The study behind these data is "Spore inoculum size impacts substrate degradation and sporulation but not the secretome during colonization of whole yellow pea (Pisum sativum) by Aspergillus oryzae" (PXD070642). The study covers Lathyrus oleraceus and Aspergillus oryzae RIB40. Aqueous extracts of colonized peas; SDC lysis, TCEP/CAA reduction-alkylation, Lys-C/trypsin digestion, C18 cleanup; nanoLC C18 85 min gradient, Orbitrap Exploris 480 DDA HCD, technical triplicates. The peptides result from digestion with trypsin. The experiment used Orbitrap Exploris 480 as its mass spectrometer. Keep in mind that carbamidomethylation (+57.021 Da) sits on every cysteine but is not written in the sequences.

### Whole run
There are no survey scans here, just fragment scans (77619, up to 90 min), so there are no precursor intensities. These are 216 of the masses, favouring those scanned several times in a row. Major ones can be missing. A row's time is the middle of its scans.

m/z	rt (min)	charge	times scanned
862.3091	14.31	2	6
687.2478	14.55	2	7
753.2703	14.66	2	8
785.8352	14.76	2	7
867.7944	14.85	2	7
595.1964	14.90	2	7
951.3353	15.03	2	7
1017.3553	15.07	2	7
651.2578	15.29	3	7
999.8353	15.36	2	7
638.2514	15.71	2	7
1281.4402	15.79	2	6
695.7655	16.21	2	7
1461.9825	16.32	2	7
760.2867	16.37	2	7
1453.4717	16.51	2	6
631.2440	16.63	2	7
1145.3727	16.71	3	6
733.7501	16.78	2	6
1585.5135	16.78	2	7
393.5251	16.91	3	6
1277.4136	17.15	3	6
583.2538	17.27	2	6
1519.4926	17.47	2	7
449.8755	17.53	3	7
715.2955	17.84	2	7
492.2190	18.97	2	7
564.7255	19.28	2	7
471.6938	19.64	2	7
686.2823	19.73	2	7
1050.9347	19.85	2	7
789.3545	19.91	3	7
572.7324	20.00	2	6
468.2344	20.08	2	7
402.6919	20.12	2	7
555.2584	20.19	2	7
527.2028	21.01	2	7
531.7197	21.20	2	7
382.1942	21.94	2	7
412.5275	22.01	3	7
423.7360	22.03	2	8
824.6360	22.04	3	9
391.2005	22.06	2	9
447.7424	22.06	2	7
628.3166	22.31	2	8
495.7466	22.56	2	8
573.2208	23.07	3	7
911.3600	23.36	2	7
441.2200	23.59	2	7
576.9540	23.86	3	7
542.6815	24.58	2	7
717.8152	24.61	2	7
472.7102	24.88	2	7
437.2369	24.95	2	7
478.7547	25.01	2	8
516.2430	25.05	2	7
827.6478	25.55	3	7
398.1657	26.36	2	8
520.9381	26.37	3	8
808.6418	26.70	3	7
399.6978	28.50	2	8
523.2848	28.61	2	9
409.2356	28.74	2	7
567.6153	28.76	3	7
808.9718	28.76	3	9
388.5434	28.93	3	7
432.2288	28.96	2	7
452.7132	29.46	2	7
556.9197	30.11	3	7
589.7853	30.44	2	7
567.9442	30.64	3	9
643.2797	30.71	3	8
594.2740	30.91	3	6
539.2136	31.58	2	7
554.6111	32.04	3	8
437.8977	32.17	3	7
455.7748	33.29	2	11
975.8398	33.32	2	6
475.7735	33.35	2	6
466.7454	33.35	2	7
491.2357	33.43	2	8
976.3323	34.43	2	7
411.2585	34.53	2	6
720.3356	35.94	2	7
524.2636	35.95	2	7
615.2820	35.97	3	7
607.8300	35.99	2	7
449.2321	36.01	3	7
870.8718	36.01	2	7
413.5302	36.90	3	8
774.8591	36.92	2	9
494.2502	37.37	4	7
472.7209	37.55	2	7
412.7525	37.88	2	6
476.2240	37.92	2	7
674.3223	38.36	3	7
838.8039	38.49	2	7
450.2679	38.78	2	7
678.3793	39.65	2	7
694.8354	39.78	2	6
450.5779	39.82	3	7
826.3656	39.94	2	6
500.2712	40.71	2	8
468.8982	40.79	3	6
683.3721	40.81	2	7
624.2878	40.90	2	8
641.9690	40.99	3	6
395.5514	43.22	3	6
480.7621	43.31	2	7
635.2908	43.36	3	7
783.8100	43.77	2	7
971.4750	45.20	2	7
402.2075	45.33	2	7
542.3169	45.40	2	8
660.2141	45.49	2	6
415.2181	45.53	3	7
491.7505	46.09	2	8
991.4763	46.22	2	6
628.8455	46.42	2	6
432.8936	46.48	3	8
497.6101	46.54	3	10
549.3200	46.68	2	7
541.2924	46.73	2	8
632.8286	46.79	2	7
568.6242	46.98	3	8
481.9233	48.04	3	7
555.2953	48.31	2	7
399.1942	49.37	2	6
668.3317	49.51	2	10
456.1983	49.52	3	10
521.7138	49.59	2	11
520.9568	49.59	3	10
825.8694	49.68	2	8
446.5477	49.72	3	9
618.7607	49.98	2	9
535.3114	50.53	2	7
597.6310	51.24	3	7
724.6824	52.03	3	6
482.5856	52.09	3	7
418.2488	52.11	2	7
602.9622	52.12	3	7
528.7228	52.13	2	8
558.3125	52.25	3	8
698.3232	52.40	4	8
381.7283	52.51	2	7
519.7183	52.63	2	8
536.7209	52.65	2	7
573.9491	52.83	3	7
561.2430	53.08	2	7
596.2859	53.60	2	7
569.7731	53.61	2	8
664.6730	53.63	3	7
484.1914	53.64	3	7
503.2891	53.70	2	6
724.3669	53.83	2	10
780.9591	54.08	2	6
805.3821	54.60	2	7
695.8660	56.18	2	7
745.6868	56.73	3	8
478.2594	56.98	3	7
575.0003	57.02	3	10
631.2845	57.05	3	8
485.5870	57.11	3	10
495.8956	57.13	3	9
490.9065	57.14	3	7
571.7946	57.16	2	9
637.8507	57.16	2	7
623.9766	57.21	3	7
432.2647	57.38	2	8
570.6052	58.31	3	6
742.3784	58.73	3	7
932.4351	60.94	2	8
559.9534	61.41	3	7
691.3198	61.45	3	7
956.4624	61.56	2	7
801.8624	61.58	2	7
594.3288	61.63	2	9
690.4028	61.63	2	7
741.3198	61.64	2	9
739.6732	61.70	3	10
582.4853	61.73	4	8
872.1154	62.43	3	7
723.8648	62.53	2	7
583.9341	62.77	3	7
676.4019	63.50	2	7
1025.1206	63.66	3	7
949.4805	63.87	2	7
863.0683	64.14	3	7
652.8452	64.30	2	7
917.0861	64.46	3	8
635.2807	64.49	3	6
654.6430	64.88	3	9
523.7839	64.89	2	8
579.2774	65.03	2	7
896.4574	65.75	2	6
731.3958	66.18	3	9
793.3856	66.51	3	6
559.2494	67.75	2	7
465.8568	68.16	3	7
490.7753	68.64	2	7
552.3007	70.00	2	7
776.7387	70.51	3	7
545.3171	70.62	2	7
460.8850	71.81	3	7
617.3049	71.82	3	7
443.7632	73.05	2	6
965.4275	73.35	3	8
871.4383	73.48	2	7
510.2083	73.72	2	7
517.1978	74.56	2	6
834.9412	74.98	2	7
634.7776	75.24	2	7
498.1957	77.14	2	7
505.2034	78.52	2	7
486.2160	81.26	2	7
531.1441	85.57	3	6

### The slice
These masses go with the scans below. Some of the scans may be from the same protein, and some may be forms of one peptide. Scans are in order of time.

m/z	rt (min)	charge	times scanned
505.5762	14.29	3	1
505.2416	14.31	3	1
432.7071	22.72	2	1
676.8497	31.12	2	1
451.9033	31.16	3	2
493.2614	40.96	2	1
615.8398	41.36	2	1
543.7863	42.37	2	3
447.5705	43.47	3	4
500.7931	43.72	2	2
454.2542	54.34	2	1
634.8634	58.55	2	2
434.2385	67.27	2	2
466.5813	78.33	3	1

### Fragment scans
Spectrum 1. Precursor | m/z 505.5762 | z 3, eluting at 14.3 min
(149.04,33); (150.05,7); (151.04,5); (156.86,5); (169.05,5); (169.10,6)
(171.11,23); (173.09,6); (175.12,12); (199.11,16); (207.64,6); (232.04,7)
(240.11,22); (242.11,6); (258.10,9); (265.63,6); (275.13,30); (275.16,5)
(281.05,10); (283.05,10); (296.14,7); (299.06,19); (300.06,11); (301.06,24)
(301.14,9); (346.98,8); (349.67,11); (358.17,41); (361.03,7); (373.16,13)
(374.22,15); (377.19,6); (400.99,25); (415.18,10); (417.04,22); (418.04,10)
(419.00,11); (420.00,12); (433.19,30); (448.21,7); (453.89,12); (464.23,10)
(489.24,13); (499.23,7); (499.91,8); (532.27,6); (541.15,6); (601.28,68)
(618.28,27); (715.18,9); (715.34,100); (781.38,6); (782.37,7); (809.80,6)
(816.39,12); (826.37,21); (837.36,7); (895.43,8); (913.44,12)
Ions assigned: {"175.12": "y1+ +R", "374.22": "y3+ +QA", "489.24": "y4+ +D", "618.28": "y5+ +E", "715.34": "y6+ +P", "358.17": "y6++", "816.39": "y7+ +T", "913.44": "y8+ +P", "275.13": "b2+ +HH", "433.19": "b4+ +SA", "265.63": "b5++ +P", "601.28": "b6+ +A", "301.14": "b6++", "349.67": "b7++ +P", "895.43": "y8-H2O+", "448.21": "y8-H2O++", "532.27": "y10-H2O++", "415.18": "b4-H2O+", "781.38": "b8-H2O+", "499.23": "precursor-H2O+++", "169.10": "internal AP", "171.11": "internal PT-CO", "199.11": "internal PT", "296.14": "internal HSA"}
Interpretation: HHSAPAPTPEDQAR isolated at M+1 (prob. 99%)
Source protein: DNA, SC001 (AO090001000325, Q2UNK7)

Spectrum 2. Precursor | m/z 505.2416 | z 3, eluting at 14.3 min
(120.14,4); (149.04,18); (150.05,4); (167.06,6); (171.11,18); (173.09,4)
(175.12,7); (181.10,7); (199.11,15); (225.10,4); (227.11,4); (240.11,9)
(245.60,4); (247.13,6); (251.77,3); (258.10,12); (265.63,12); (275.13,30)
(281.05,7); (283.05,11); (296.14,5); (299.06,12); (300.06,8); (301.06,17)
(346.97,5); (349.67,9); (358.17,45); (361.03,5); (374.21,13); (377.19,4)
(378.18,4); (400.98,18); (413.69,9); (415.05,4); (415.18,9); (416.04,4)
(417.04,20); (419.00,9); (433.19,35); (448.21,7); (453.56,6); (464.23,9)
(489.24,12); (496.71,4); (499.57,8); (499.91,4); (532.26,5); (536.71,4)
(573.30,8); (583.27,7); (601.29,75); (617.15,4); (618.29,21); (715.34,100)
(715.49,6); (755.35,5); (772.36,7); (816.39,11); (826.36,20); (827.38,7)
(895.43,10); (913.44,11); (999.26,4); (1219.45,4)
Ions assigned: {"175.12": "y1+ +R", "374.21": "y3+ +QA", "489.24": "y4+ +D", "618.29": "y5+ +E", "715.34": "y6+ +P", "358.17": "y6++", "816.39": "y7+ +T", "913.44": "y8+ +P", "275.13": "b2+ +HH", "433.19": "b4+ +SA", "265.63": "b5++ +P", "601.29": "b6+ +A", "349.67": "b7++ +P", "895.43": "y8-H2O+", "448.21": "y8-H2O++", "532.26": "y10-H2O++", "415.18": "b4-H2O+", "583.27": "b6-H2O+", "247.13": "a2+", "499.57": "precursor-NH3+++", "171.11": "internal PT-CO", "181.10": "internal PT-H2O", "199.11": "internal PT", "225.10": "internal HS", "296.14": "internal HSA"}
Interpretation: HHSAPAPTPEDQAR (prob. 99%)
Source protein: DNA, SC001 (AO090001000325, Q2UNK7)

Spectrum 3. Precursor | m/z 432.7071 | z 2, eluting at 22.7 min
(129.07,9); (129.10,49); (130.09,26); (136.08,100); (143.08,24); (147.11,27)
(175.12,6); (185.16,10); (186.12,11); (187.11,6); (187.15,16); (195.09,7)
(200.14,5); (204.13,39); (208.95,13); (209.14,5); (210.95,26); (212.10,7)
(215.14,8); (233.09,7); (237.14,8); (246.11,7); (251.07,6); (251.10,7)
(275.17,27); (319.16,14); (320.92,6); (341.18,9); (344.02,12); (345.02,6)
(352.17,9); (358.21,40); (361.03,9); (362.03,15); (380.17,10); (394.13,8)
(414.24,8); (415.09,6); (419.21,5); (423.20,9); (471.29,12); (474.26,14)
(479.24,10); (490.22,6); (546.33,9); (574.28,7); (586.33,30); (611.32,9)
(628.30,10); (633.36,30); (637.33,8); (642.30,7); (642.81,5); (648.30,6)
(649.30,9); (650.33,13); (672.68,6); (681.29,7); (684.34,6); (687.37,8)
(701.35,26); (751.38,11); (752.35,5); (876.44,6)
Ions assigned: {"147.11": "y1+ +K", "358.21": "y3+ +PN", "471.29": "y4+ +L", "586.33": "y5+ +D", "701.35": "y6+ +D", "394.13": "b3+ +YDD", "129.10": "y1-H2O+", "130.09": "y1-NH3+", "341.18": "y3-NH3+", "251.10": "a2+", "136.08": "immonium Y"}
Interpretation: YDDLPNK (prob. 90%)
Source protein: DNA, SC001 (AO090001000325, Q2UNK7)

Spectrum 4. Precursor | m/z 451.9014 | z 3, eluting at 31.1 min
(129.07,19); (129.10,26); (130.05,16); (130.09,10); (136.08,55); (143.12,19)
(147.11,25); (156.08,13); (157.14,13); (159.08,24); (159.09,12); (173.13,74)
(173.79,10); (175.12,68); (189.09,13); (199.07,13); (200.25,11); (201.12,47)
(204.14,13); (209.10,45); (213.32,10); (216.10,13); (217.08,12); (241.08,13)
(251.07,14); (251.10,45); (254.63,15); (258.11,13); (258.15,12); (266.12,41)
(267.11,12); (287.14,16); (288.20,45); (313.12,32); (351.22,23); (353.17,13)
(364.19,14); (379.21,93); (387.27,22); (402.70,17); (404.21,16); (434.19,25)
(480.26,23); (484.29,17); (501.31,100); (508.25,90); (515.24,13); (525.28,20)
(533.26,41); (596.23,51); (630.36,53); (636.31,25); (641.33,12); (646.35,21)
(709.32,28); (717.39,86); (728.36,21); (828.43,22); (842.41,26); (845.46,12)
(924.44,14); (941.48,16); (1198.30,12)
Ions assigned: {"175.12": "y1+ +R", "288.20": "y2+ +L", "387.27": "y3+ +V", "501.31": "y4+ +N", "630.36": "y5+ +E", "717.39": "y6+ +S", "209.10": "b2+ +HA", "266.12": "b3+ +G", "379.21": "b4+ +L", "508.25": "b5+ +E", "254.63": "b5++", "636.31": "b6+ +Q", "484.29": "y4-NH3+", "828.43": "y7-NH3+", "353.17": "b7-H2O++", "351.22": "a4+", "480.26": "a5+", "129.07": "internal AG", "189.09": "internal SE-CO", "199.07": "internal SE-H2O", "217.08": "internal SE", "258.11": "internal EQ"}
Interpretation: HAGLEQSENVLR isolated at M+1 (prob. 99%)
Source protein: DNA, SC001 (AO090001000325, Q2UNK7)

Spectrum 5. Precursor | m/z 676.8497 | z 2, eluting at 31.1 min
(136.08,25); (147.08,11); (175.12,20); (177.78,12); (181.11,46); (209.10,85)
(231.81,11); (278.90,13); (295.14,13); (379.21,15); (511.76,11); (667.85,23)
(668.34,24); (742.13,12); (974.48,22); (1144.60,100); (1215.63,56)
Ions assigned: {"175.12": "y1+ +R", "974.48": "y8+", "1144.60": "y10+ +GL", "1215.63": "y11+ +A", "209.10": "b2+ +HA", "379.21": "b4+ +GL", "181.11": "a2+", "667.85": "precursor-H2O++", "668.34": "precursor-NH3++"}
Interpretation: HAGLEQSENVLR (prob. 90%)
Source protein: DNA, SC001 (AO090001000325, Q2UNK7)

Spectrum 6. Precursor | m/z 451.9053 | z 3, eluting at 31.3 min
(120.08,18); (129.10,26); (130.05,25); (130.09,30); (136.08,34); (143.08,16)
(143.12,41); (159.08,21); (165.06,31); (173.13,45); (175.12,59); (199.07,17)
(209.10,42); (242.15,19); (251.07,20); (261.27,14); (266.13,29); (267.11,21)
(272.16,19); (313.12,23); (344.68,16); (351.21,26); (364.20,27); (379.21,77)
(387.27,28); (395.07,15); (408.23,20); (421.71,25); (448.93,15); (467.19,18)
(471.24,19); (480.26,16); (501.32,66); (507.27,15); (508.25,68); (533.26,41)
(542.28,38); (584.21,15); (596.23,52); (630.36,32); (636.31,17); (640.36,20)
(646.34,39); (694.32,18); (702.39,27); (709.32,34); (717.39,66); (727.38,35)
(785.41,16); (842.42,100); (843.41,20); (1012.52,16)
Ions assigned: {"175.12": "y1+ +R", "387.27": "y3+ +VL", "501.32": "y4+ +N", "630.36": "y5+ +E", "717.39": "y6+ +S", "209.10": "b2+ +HA", "266.13": "b3+ +G", "379.21": "b4+ +L", "508.25": "b5+ +E", "636.31": "b6+ +Q", "533.26": "b10++", "351.21": "a4+", "480.26": "a5+", "242.15": "internal AGL"}
Interpretation: HAGLEQSENVLR isolated at M+1 (prob. 99%)
Source protein: DNA, SC001 (AO090001000325, Q2UNK7)

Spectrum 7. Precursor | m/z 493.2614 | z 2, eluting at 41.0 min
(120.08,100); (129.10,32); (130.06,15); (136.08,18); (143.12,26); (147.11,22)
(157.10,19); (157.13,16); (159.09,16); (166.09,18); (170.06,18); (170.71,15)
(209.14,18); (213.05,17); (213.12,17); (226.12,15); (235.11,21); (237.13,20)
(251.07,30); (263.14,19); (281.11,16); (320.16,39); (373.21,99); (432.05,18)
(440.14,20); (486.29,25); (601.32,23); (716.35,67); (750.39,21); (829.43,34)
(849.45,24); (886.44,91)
Ions assigned: {"147.11": "y1+ +K", "373.21": "y3+ +PE", "486.29": "y4+ +L", "601.32": "y5+ +D", "716.35": "y6+ +D", "829.43": "y7+ +I", "886.44": "y8+ +G", "157.10": "b2+ +VG", "129.10": "a2+"}
Interpretation: VGIDDLPEK (prob. 99%)
Source protein: DNA, SC001 (AO090001000325, Q2UNK7)

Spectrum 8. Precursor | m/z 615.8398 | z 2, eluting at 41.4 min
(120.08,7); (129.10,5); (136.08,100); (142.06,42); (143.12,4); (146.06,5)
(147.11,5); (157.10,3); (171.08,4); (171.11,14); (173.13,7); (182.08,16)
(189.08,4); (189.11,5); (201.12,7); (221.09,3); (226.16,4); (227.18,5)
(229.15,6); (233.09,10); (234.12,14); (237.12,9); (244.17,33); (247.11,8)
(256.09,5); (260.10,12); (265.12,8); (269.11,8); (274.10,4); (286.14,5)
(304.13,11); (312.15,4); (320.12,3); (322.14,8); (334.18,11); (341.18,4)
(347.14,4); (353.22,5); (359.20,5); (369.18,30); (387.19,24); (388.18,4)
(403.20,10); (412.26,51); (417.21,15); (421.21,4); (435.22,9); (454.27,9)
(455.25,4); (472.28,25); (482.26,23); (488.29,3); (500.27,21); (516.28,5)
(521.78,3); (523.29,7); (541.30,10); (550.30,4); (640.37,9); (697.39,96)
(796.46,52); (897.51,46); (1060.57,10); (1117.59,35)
Ions assigned: {"147.11": "y1+ +K", "244.17": "y2+ +P", "412.26": "y4+ +PA", "541.30": "y5+ +E", "640.37": "y6+ +V", "697.39": "y7+ +G", "796.46": "y8+ +V", "897.51": "y9+ +T", "1060.57": "y10+ +Y", "1117.59": "y11+ +G", "171.11": "b2+ +IG", "334.18": "b3+ +Y", "435.22": "b4+ +T", "129.10": "y1-H2O+", "226.16": "y2-H2O+", "523.29": "y5-H2O+", "521.78": "y10-H2O++", "550.30": "y11-H2O++", "417.21": "b4-H2O+", "516.28": "b5-H2O+", "143.12": "a2+", "157.10": "internal VG", "173.13": "internal TV-CO", "201.12": "internal TV", "221.09": "internal GY", "237.12": "internal YT-CO", "247.11": "internal YT-H2O", "265.12": "internal YT", "286.14": "internal GVE", "304.13": "internal GYT-H2O", "322.14": "internal GYT", "421.21": "internal GYTV", "136.08": "immonium Y"}
Interpretation: IGYTVGVEPAPK (prob. 99%)
Source protein: DNA, SC003 (AO090003001484, Q2UIT6)

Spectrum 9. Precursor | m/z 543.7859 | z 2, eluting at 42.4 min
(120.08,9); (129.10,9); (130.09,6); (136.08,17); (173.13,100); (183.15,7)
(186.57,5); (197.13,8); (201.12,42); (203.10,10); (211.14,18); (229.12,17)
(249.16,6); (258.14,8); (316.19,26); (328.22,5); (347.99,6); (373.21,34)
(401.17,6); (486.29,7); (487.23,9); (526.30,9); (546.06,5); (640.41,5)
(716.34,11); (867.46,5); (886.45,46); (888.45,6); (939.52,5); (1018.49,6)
Against scan 7, this peptide measures about 101.05 Da heavier. The peaks in common include scan 7's y3+, y4+, y6+ and y8+. Moved by the same mass: scan 7's b2+ to 258.14 (b3+ here).
Ions assigned: {"373.21": "y3+ +PEK", "486.29": "y4+ +L", "716.34": "y6+ +DD", "886.45": "y8+ +GI", "201.12": "b2+ +TV", "258.14": "b3+ +G", "129.10": "y1-H2O+", "130.09": "y1-NH3+", "173.13": "a2+", "183.15": "internal LP-CO", "211.14": "internal LP", "229.12": "internal ID"}
Interpretation: TVGIDDLPEK (prob. 90%)
Source protein: DNA, SC001 (AO090001000325, Q2UNK7)

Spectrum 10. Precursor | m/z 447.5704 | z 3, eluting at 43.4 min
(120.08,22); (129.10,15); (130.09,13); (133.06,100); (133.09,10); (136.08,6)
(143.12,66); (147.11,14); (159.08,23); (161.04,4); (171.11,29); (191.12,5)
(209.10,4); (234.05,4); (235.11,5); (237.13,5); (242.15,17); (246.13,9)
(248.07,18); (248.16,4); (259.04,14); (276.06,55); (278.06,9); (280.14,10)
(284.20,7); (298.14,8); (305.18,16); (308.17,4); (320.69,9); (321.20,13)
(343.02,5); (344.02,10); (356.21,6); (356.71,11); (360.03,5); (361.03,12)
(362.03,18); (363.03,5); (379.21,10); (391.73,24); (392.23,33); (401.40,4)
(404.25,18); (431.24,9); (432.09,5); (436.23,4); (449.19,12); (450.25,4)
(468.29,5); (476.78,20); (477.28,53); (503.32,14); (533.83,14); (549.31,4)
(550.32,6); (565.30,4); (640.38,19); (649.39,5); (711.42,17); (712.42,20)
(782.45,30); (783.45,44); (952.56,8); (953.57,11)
Ions assigned: {"147.11": "y1+ +K", "248.16": "y2+ +T", "305.18": "y3+ +G", "404.25": "y4+ +V", "503.32": "y5+ +V", "640.38": "y6+ +H", "320.69": "y6++", "711.42": "y7+ +A", "356.21": "y7++", "782.45": "y8+ +A", "391.73": "y8++", "952.56": "y10+ +GI", "476.78": "y10++", "276.06": "b2+ +DC", "129.10": "y1-H2O+", "130.09": "y1-NH3+", "248.07": "a2+", "242.15": "internal GIA", "280.14": "internal AAH", "284.20": "internal IGI", "308.17": "internal AHV", "379.21": "internal AAHV"}
Interpretation: DCIGIAAHVVGTK (prob. 99%)
Source protein: DNA, SC003 (AO090003001484, Q2UIT6)

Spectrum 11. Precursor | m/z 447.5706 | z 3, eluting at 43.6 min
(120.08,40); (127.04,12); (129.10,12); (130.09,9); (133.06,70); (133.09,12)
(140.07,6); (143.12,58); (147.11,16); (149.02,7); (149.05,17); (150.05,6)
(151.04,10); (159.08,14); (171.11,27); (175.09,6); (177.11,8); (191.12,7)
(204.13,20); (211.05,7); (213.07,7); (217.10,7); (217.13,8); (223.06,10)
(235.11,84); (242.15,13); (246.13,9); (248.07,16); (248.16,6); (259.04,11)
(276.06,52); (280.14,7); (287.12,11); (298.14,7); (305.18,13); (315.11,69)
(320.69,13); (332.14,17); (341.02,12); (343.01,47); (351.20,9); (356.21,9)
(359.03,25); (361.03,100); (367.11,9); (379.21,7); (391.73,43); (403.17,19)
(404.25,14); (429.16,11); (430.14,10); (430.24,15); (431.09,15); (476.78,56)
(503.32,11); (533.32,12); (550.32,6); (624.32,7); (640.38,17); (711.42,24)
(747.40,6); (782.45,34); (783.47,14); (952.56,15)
The same precursor as scan 10 and at about the same time. The peaks in common include that scan's y6+, y6++, y7+, y7++, y8+, y8++, y10+ and y10++.
Ions assigned: {"147.11": "y1+ +K", "248.16": "y2+ +T", "305.18": "y3+ +G", "404.25": "y4+ +V", "503.32": "y5+ +V", "640.38": "y6+ +H", "320.69": "y6++", "711.42": "y7+ +A", "356.21": "y7++", "782.45": "y8+ +A", "391.73": "y8++", "952.56": "y10+ +GI", "476.78": "y10++", "533.32": "y11++ +I", "276.06": "b2+ +DC", "129.10": "y1-H2O+", "130.09": "y1-NH3+", "248.07": "a2+", "242.15": "internal GIA", "280.14": "internal AAH", "379.21": "internal AAHV"}
Interpretation: DCIGIAAHVVGTK (prob. 99%)
Source protein: DNA, SC003 (AO090003001484, Q2UIT6)

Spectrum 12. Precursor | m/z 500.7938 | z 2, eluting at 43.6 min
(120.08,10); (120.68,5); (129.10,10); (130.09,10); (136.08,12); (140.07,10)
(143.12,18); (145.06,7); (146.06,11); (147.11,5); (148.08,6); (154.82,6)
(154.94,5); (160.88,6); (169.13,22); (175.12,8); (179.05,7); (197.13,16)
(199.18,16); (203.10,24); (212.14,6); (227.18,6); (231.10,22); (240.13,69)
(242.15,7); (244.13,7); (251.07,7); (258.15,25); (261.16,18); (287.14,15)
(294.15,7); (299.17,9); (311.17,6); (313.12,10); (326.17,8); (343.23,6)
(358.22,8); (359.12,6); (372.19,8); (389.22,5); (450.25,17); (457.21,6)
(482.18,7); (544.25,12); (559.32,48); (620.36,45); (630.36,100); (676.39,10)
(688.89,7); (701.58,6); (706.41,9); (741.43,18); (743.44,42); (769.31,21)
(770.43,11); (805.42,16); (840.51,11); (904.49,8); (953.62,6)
Ions assigned: {"147.11": "y1+ +K", "261.16": "y2+ +N", "389.22": "y3+ +Q", "559.32": "y5+ +GL", "630.36": "y6+ +A", "743.44": "y7+ +I", "145.06": "b2+ +GS", "258.15": "b3+ +L", "129.10": "y1-H2O+", "130.09": "y1-NH3+", "244.13": "y2-NH3+", "372.19": "y3-NH3+", "240.13": "b3-H2O+", "242.15": "internal IAG", "299.17": "internal GLQ"}
Interpretation: GSLIAGLQNK (prob. 99%)
Source protein: DNA, SC003 (AO090003001484, Q2UIT6)

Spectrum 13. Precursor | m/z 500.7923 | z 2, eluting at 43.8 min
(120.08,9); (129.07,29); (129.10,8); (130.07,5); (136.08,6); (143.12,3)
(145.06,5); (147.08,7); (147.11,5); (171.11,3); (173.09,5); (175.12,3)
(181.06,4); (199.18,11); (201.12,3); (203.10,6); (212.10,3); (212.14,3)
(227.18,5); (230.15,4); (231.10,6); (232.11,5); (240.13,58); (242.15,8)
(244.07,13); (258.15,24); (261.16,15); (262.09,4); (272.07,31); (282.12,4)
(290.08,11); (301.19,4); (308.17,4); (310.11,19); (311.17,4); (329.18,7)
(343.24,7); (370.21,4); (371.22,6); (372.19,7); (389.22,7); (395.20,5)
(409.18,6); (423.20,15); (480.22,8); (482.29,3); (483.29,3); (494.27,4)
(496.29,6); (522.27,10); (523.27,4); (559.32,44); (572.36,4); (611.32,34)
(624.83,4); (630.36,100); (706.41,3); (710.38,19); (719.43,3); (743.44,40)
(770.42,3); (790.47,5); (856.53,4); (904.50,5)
Same precursor as scan 12 and at about the same time. Shared peaks include that scan's b2+, b3+, y1+, y2+, y3+, y5+, y6+ and y7+.
Ions assigned: {"147.11": "y1+ +K", "261.16": "y2+ +N", "389.22": "y3+ +Q", "559.32": "y5+ +GL", "630.36": "y6+ +A", "743.44": "y7+ +I", "856.53": "y8+ +L", "145.06": "b2+ +GS", "258.15": "b3+ +L", "129.10": "y1-H2O+", "372.19": "y3-NH3+", "240.13": "b3-H2O+", "230.15": "a3+", "129.07": "internal AG", "143.12": "internal GL-CO", "171.11": "internal GL", "199.18": "internal LI-CO", "201.12": "internal SL", "227.18": "internal LI", "242.15": "internal LQ", "370.21": "internal AGLQ"}
Interpretation: GSLIAGLQNK (prob. 99%)
Source protein: DNA, SC003 (AO090003001484, Q2UIT6)

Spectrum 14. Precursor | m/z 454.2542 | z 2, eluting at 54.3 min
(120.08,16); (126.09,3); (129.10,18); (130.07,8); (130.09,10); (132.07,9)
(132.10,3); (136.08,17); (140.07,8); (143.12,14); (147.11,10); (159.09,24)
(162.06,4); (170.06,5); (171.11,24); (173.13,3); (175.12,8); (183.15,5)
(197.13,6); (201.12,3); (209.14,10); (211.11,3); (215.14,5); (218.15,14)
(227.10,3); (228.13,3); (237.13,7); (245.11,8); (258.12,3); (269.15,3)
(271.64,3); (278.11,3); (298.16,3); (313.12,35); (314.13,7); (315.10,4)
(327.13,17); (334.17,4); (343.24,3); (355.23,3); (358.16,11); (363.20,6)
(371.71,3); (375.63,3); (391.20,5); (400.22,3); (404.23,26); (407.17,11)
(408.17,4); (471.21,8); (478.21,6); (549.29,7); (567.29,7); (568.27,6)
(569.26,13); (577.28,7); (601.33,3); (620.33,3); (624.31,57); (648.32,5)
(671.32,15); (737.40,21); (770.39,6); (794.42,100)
Ions assigned: {"147.11": "y1+ +K", "218.15": "y2+ +A", "404.23": "y3+ +W", "567.29": "y4+ +Y", "624.31": "y5+ +G", "737.40": "y6+ +I", "794.42": "y7+ +G", "171.11": "b2+ +IG", "129.10": "y1-H2O+", "130.09": "y1-NH3+", "201.12": "y2-NH3+", "549.29": "y4-H2O+", "143.12": "a2+", "228.13": "internal GIG", "258.12": "internal WA", "334.17": "internal IGY", "391.20": "internal GIGY", "407.17": "internal GYW", "478.21": "internal GYWA", "136.08": "immonium Y", "159.09": "immonium W"}
Interpretation: IGIGYWAK (prob. 99%)
Source protein: DNA, SC001 (AO090001000325, Q2UNK7)

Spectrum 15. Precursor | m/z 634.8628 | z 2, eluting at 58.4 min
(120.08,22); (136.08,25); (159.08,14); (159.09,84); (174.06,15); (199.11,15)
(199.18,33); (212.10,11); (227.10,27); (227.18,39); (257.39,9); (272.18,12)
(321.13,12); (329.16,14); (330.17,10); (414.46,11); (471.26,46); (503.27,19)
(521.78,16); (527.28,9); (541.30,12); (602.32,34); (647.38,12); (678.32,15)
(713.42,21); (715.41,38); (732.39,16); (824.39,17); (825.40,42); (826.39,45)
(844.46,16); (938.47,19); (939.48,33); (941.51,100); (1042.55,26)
Ions assigned: {"602.32": "y6+", "715.41": "y7+ +I", "844.46": "y8+ +E", "941.51": "y9+ +P", "471.26": "y9++", "1042.55": "y10+ +T", "521.78": "y10++", "227.18": "b2+ +IL", "199.18": "a2+"}
Interpretation: ILTPEIVADAAR (prob. 90%)
Source protein: DNA, SC001 (AO090001000325, Q2UNK7)

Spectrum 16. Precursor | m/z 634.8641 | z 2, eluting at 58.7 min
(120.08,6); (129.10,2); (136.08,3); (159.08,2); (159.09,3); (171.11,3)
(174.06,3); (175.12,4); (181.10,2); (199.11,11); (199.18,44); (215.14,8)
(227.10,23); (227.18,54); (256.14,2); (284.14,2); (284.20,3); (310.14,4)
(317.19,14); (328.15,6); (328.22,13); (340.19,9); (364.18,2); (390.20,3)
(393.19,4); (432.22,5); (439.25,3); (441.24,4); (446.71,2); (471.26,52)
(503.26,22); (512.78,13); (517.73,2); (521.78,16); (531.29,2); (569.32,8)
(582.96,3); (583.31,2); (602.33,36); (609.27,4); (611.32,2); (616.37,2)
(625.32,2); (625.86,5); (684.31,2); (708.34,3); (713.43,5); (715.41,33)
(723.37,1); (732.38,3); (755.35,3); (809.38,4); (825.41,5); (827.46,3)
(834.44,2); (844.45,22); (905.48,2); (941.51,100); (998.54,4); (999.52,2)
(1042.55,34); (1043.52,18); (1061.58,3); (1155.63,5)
Same precursor as scan 15 and at about the same time. The peaks in common include scan 15's b2+, y6+, y7+, y8+, y9+, y9++, y10+ and y10++.
Ions assigned: {"175.12": "y1+ +R", "317.19": "y3+ +AA", "432.22": "y4+ +D", "503.26": "y5+ +A", "602.33": "y6+ +V", "715.41": "y7+ +I", "844.45": "y8+ +E", "941.51": "y9+ +P", "471.26": "y9++", "1042.55": "y10+ +T", "521.78": "y10++", "1155.63": "y11+ +L", "227.18": "b2+ +IL", "328.22": "b3+ +T", "512.78": "y10-H2O++", "569.32": "y11-H2O++", "199.18": "a2+", "625.86": "precursor-H2O++", "171.11": "internal VA", "181.10": "internal TP-H2O", "199.11": "internal TP", "215.14": "internal LT", "227.10": "internal PE", "284.20": "internal IVA", "310.14": "internal TPE-H2O", "328.15": "internal TPE", "340.19": "internal PEI", "439.25": "internal PEIV", "441.24": "internal LTPE", "625.32": "internal PEIVAD"}
Interpretation: ILTPEIVADAAR (prob. 99%)
Source protein: DNA, SC001 (AO090001000325, Q2UNK7)

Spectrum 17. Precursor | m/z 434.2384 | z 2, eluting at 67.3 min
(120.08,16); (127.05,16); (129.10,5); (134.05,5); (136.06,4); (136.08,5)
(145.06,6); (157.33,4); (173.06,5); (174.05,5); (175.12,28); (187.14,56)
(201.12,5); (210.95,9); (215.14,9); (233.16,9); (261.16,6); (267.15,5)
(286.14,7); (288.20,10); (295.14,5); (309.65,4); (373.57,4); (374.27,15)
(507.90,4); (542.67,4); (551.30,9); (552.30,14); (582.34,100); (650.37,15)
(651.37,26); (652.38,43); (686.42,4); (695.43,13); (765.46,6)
Ions assigned: {"175.12": "y1+ +R", "288.20": "y2+ +L", "582.34": "y4+ +FF", "695.43": "y5+ +I", "173.06": "b2+ +GD", "286.14": "b3+ +I", "145.06": "a2+", "120.08": "immonium F"}
Interpretation: GDIFFLR (prob. 95%)
Source protein: DNA, SC001 (AO090001000325, Q2UNK7)

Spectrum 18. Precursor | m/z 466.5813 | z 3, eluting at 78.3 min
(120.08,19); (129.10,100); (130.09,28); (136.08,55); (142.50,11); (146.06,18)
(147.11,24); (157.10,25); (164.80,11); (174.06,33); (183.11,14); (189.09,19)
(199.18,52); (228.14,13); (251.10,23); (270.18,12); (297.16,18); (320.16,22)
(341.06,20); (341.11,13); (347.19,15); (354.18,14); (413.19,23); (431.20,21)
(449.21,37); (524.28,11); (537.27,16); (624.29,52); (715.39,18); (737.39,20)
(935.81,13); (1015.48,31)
Ions assigned: {"147.11": "y1+ +K", "347.19": "y3+ +AE", "537.27": "y4+ +W[Trp->Kynurenin]", "624.29": "y5+ +S", "737.39": "y6+ +L", "1015.48": "y8+ +DY", "157.10": "b2+ +GV", "270.18": "b3+ +L", "130.09": "y1-NH3+", "129.10": "a2+", "136.08": "immonium Y"}
Interpretation: GVLIDYLSW[Trp->Kynurenin]AEK (prob. 90%)
Source protein: DNA, SC001 (AO090001000325, Q2UNK7)

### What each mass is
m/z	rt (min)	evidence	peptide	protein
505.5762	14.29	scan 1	HHSAPAPTPEDQAR isolated at M+1	DNA, SC001 (Q2UNK7)
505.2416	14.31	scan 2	HHSAPAPTPEDQAR	DNA, SC001 (Q2UNK7)
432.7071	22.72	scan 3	YDDLPNK	DNA, SC001 (Q2UNK7)
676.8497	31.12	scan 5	HAGLEQSENVLR	DNA, SC001 (Q2UNK7)
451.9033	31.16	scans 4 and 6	HAGLEQSENVLR isolated at M+1	DNA, SC001 (Q2UNK7)
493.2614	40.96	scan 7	VGIDDLPEK	DNA, SC001 (Q2UNK7)
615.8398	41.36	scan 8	IGYTVGVEPAPK	DNA, SC003 (Q2UIT6)
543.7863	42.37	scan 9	TVGIDDLPEK	DNA, SC001 (Q2UNK7)
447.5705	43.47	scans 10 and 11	DCIGIAAHVVGTK	DNA, SC003 (Q2UIT6)
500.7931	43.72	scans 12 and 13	GSLIAGLQNK	DNA, SC003 (Q2UIT6)
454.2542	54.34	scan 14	IGIGYWAK	DNA, SC001 (Q2UNK7)
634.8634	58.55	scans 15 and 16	ILTPEIVADAAR	DNA, SC001 (Q2UNK7)
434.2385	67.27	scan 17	GDIFFLR	DNA, SC001 (Q2UNK7)
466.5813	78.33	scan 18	GVLIDYLSW[Trp->Kynurenin]AEK	DNA, SC001 (Q2UNK7)

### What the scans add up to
- Scans 1, 2, 3, 4, 5, 6, 7, 9, 14, 15, 16, 17 and 18: 9 peptides of DNA, SC001 (AO090001000325, Q2UNK7). These scans cover residues 2-18, 38-49, 109-122, 142-149, 156-167, 199-205 and 231-242 of its 327 residues.
- Scans 8, 10, 11, 12 and 13: 3 peptides of DNA, SC003 (AO090003001484, Q2UIT6). These scans cover residues 65-74, 114-125 and 171-183 of its 191 residues.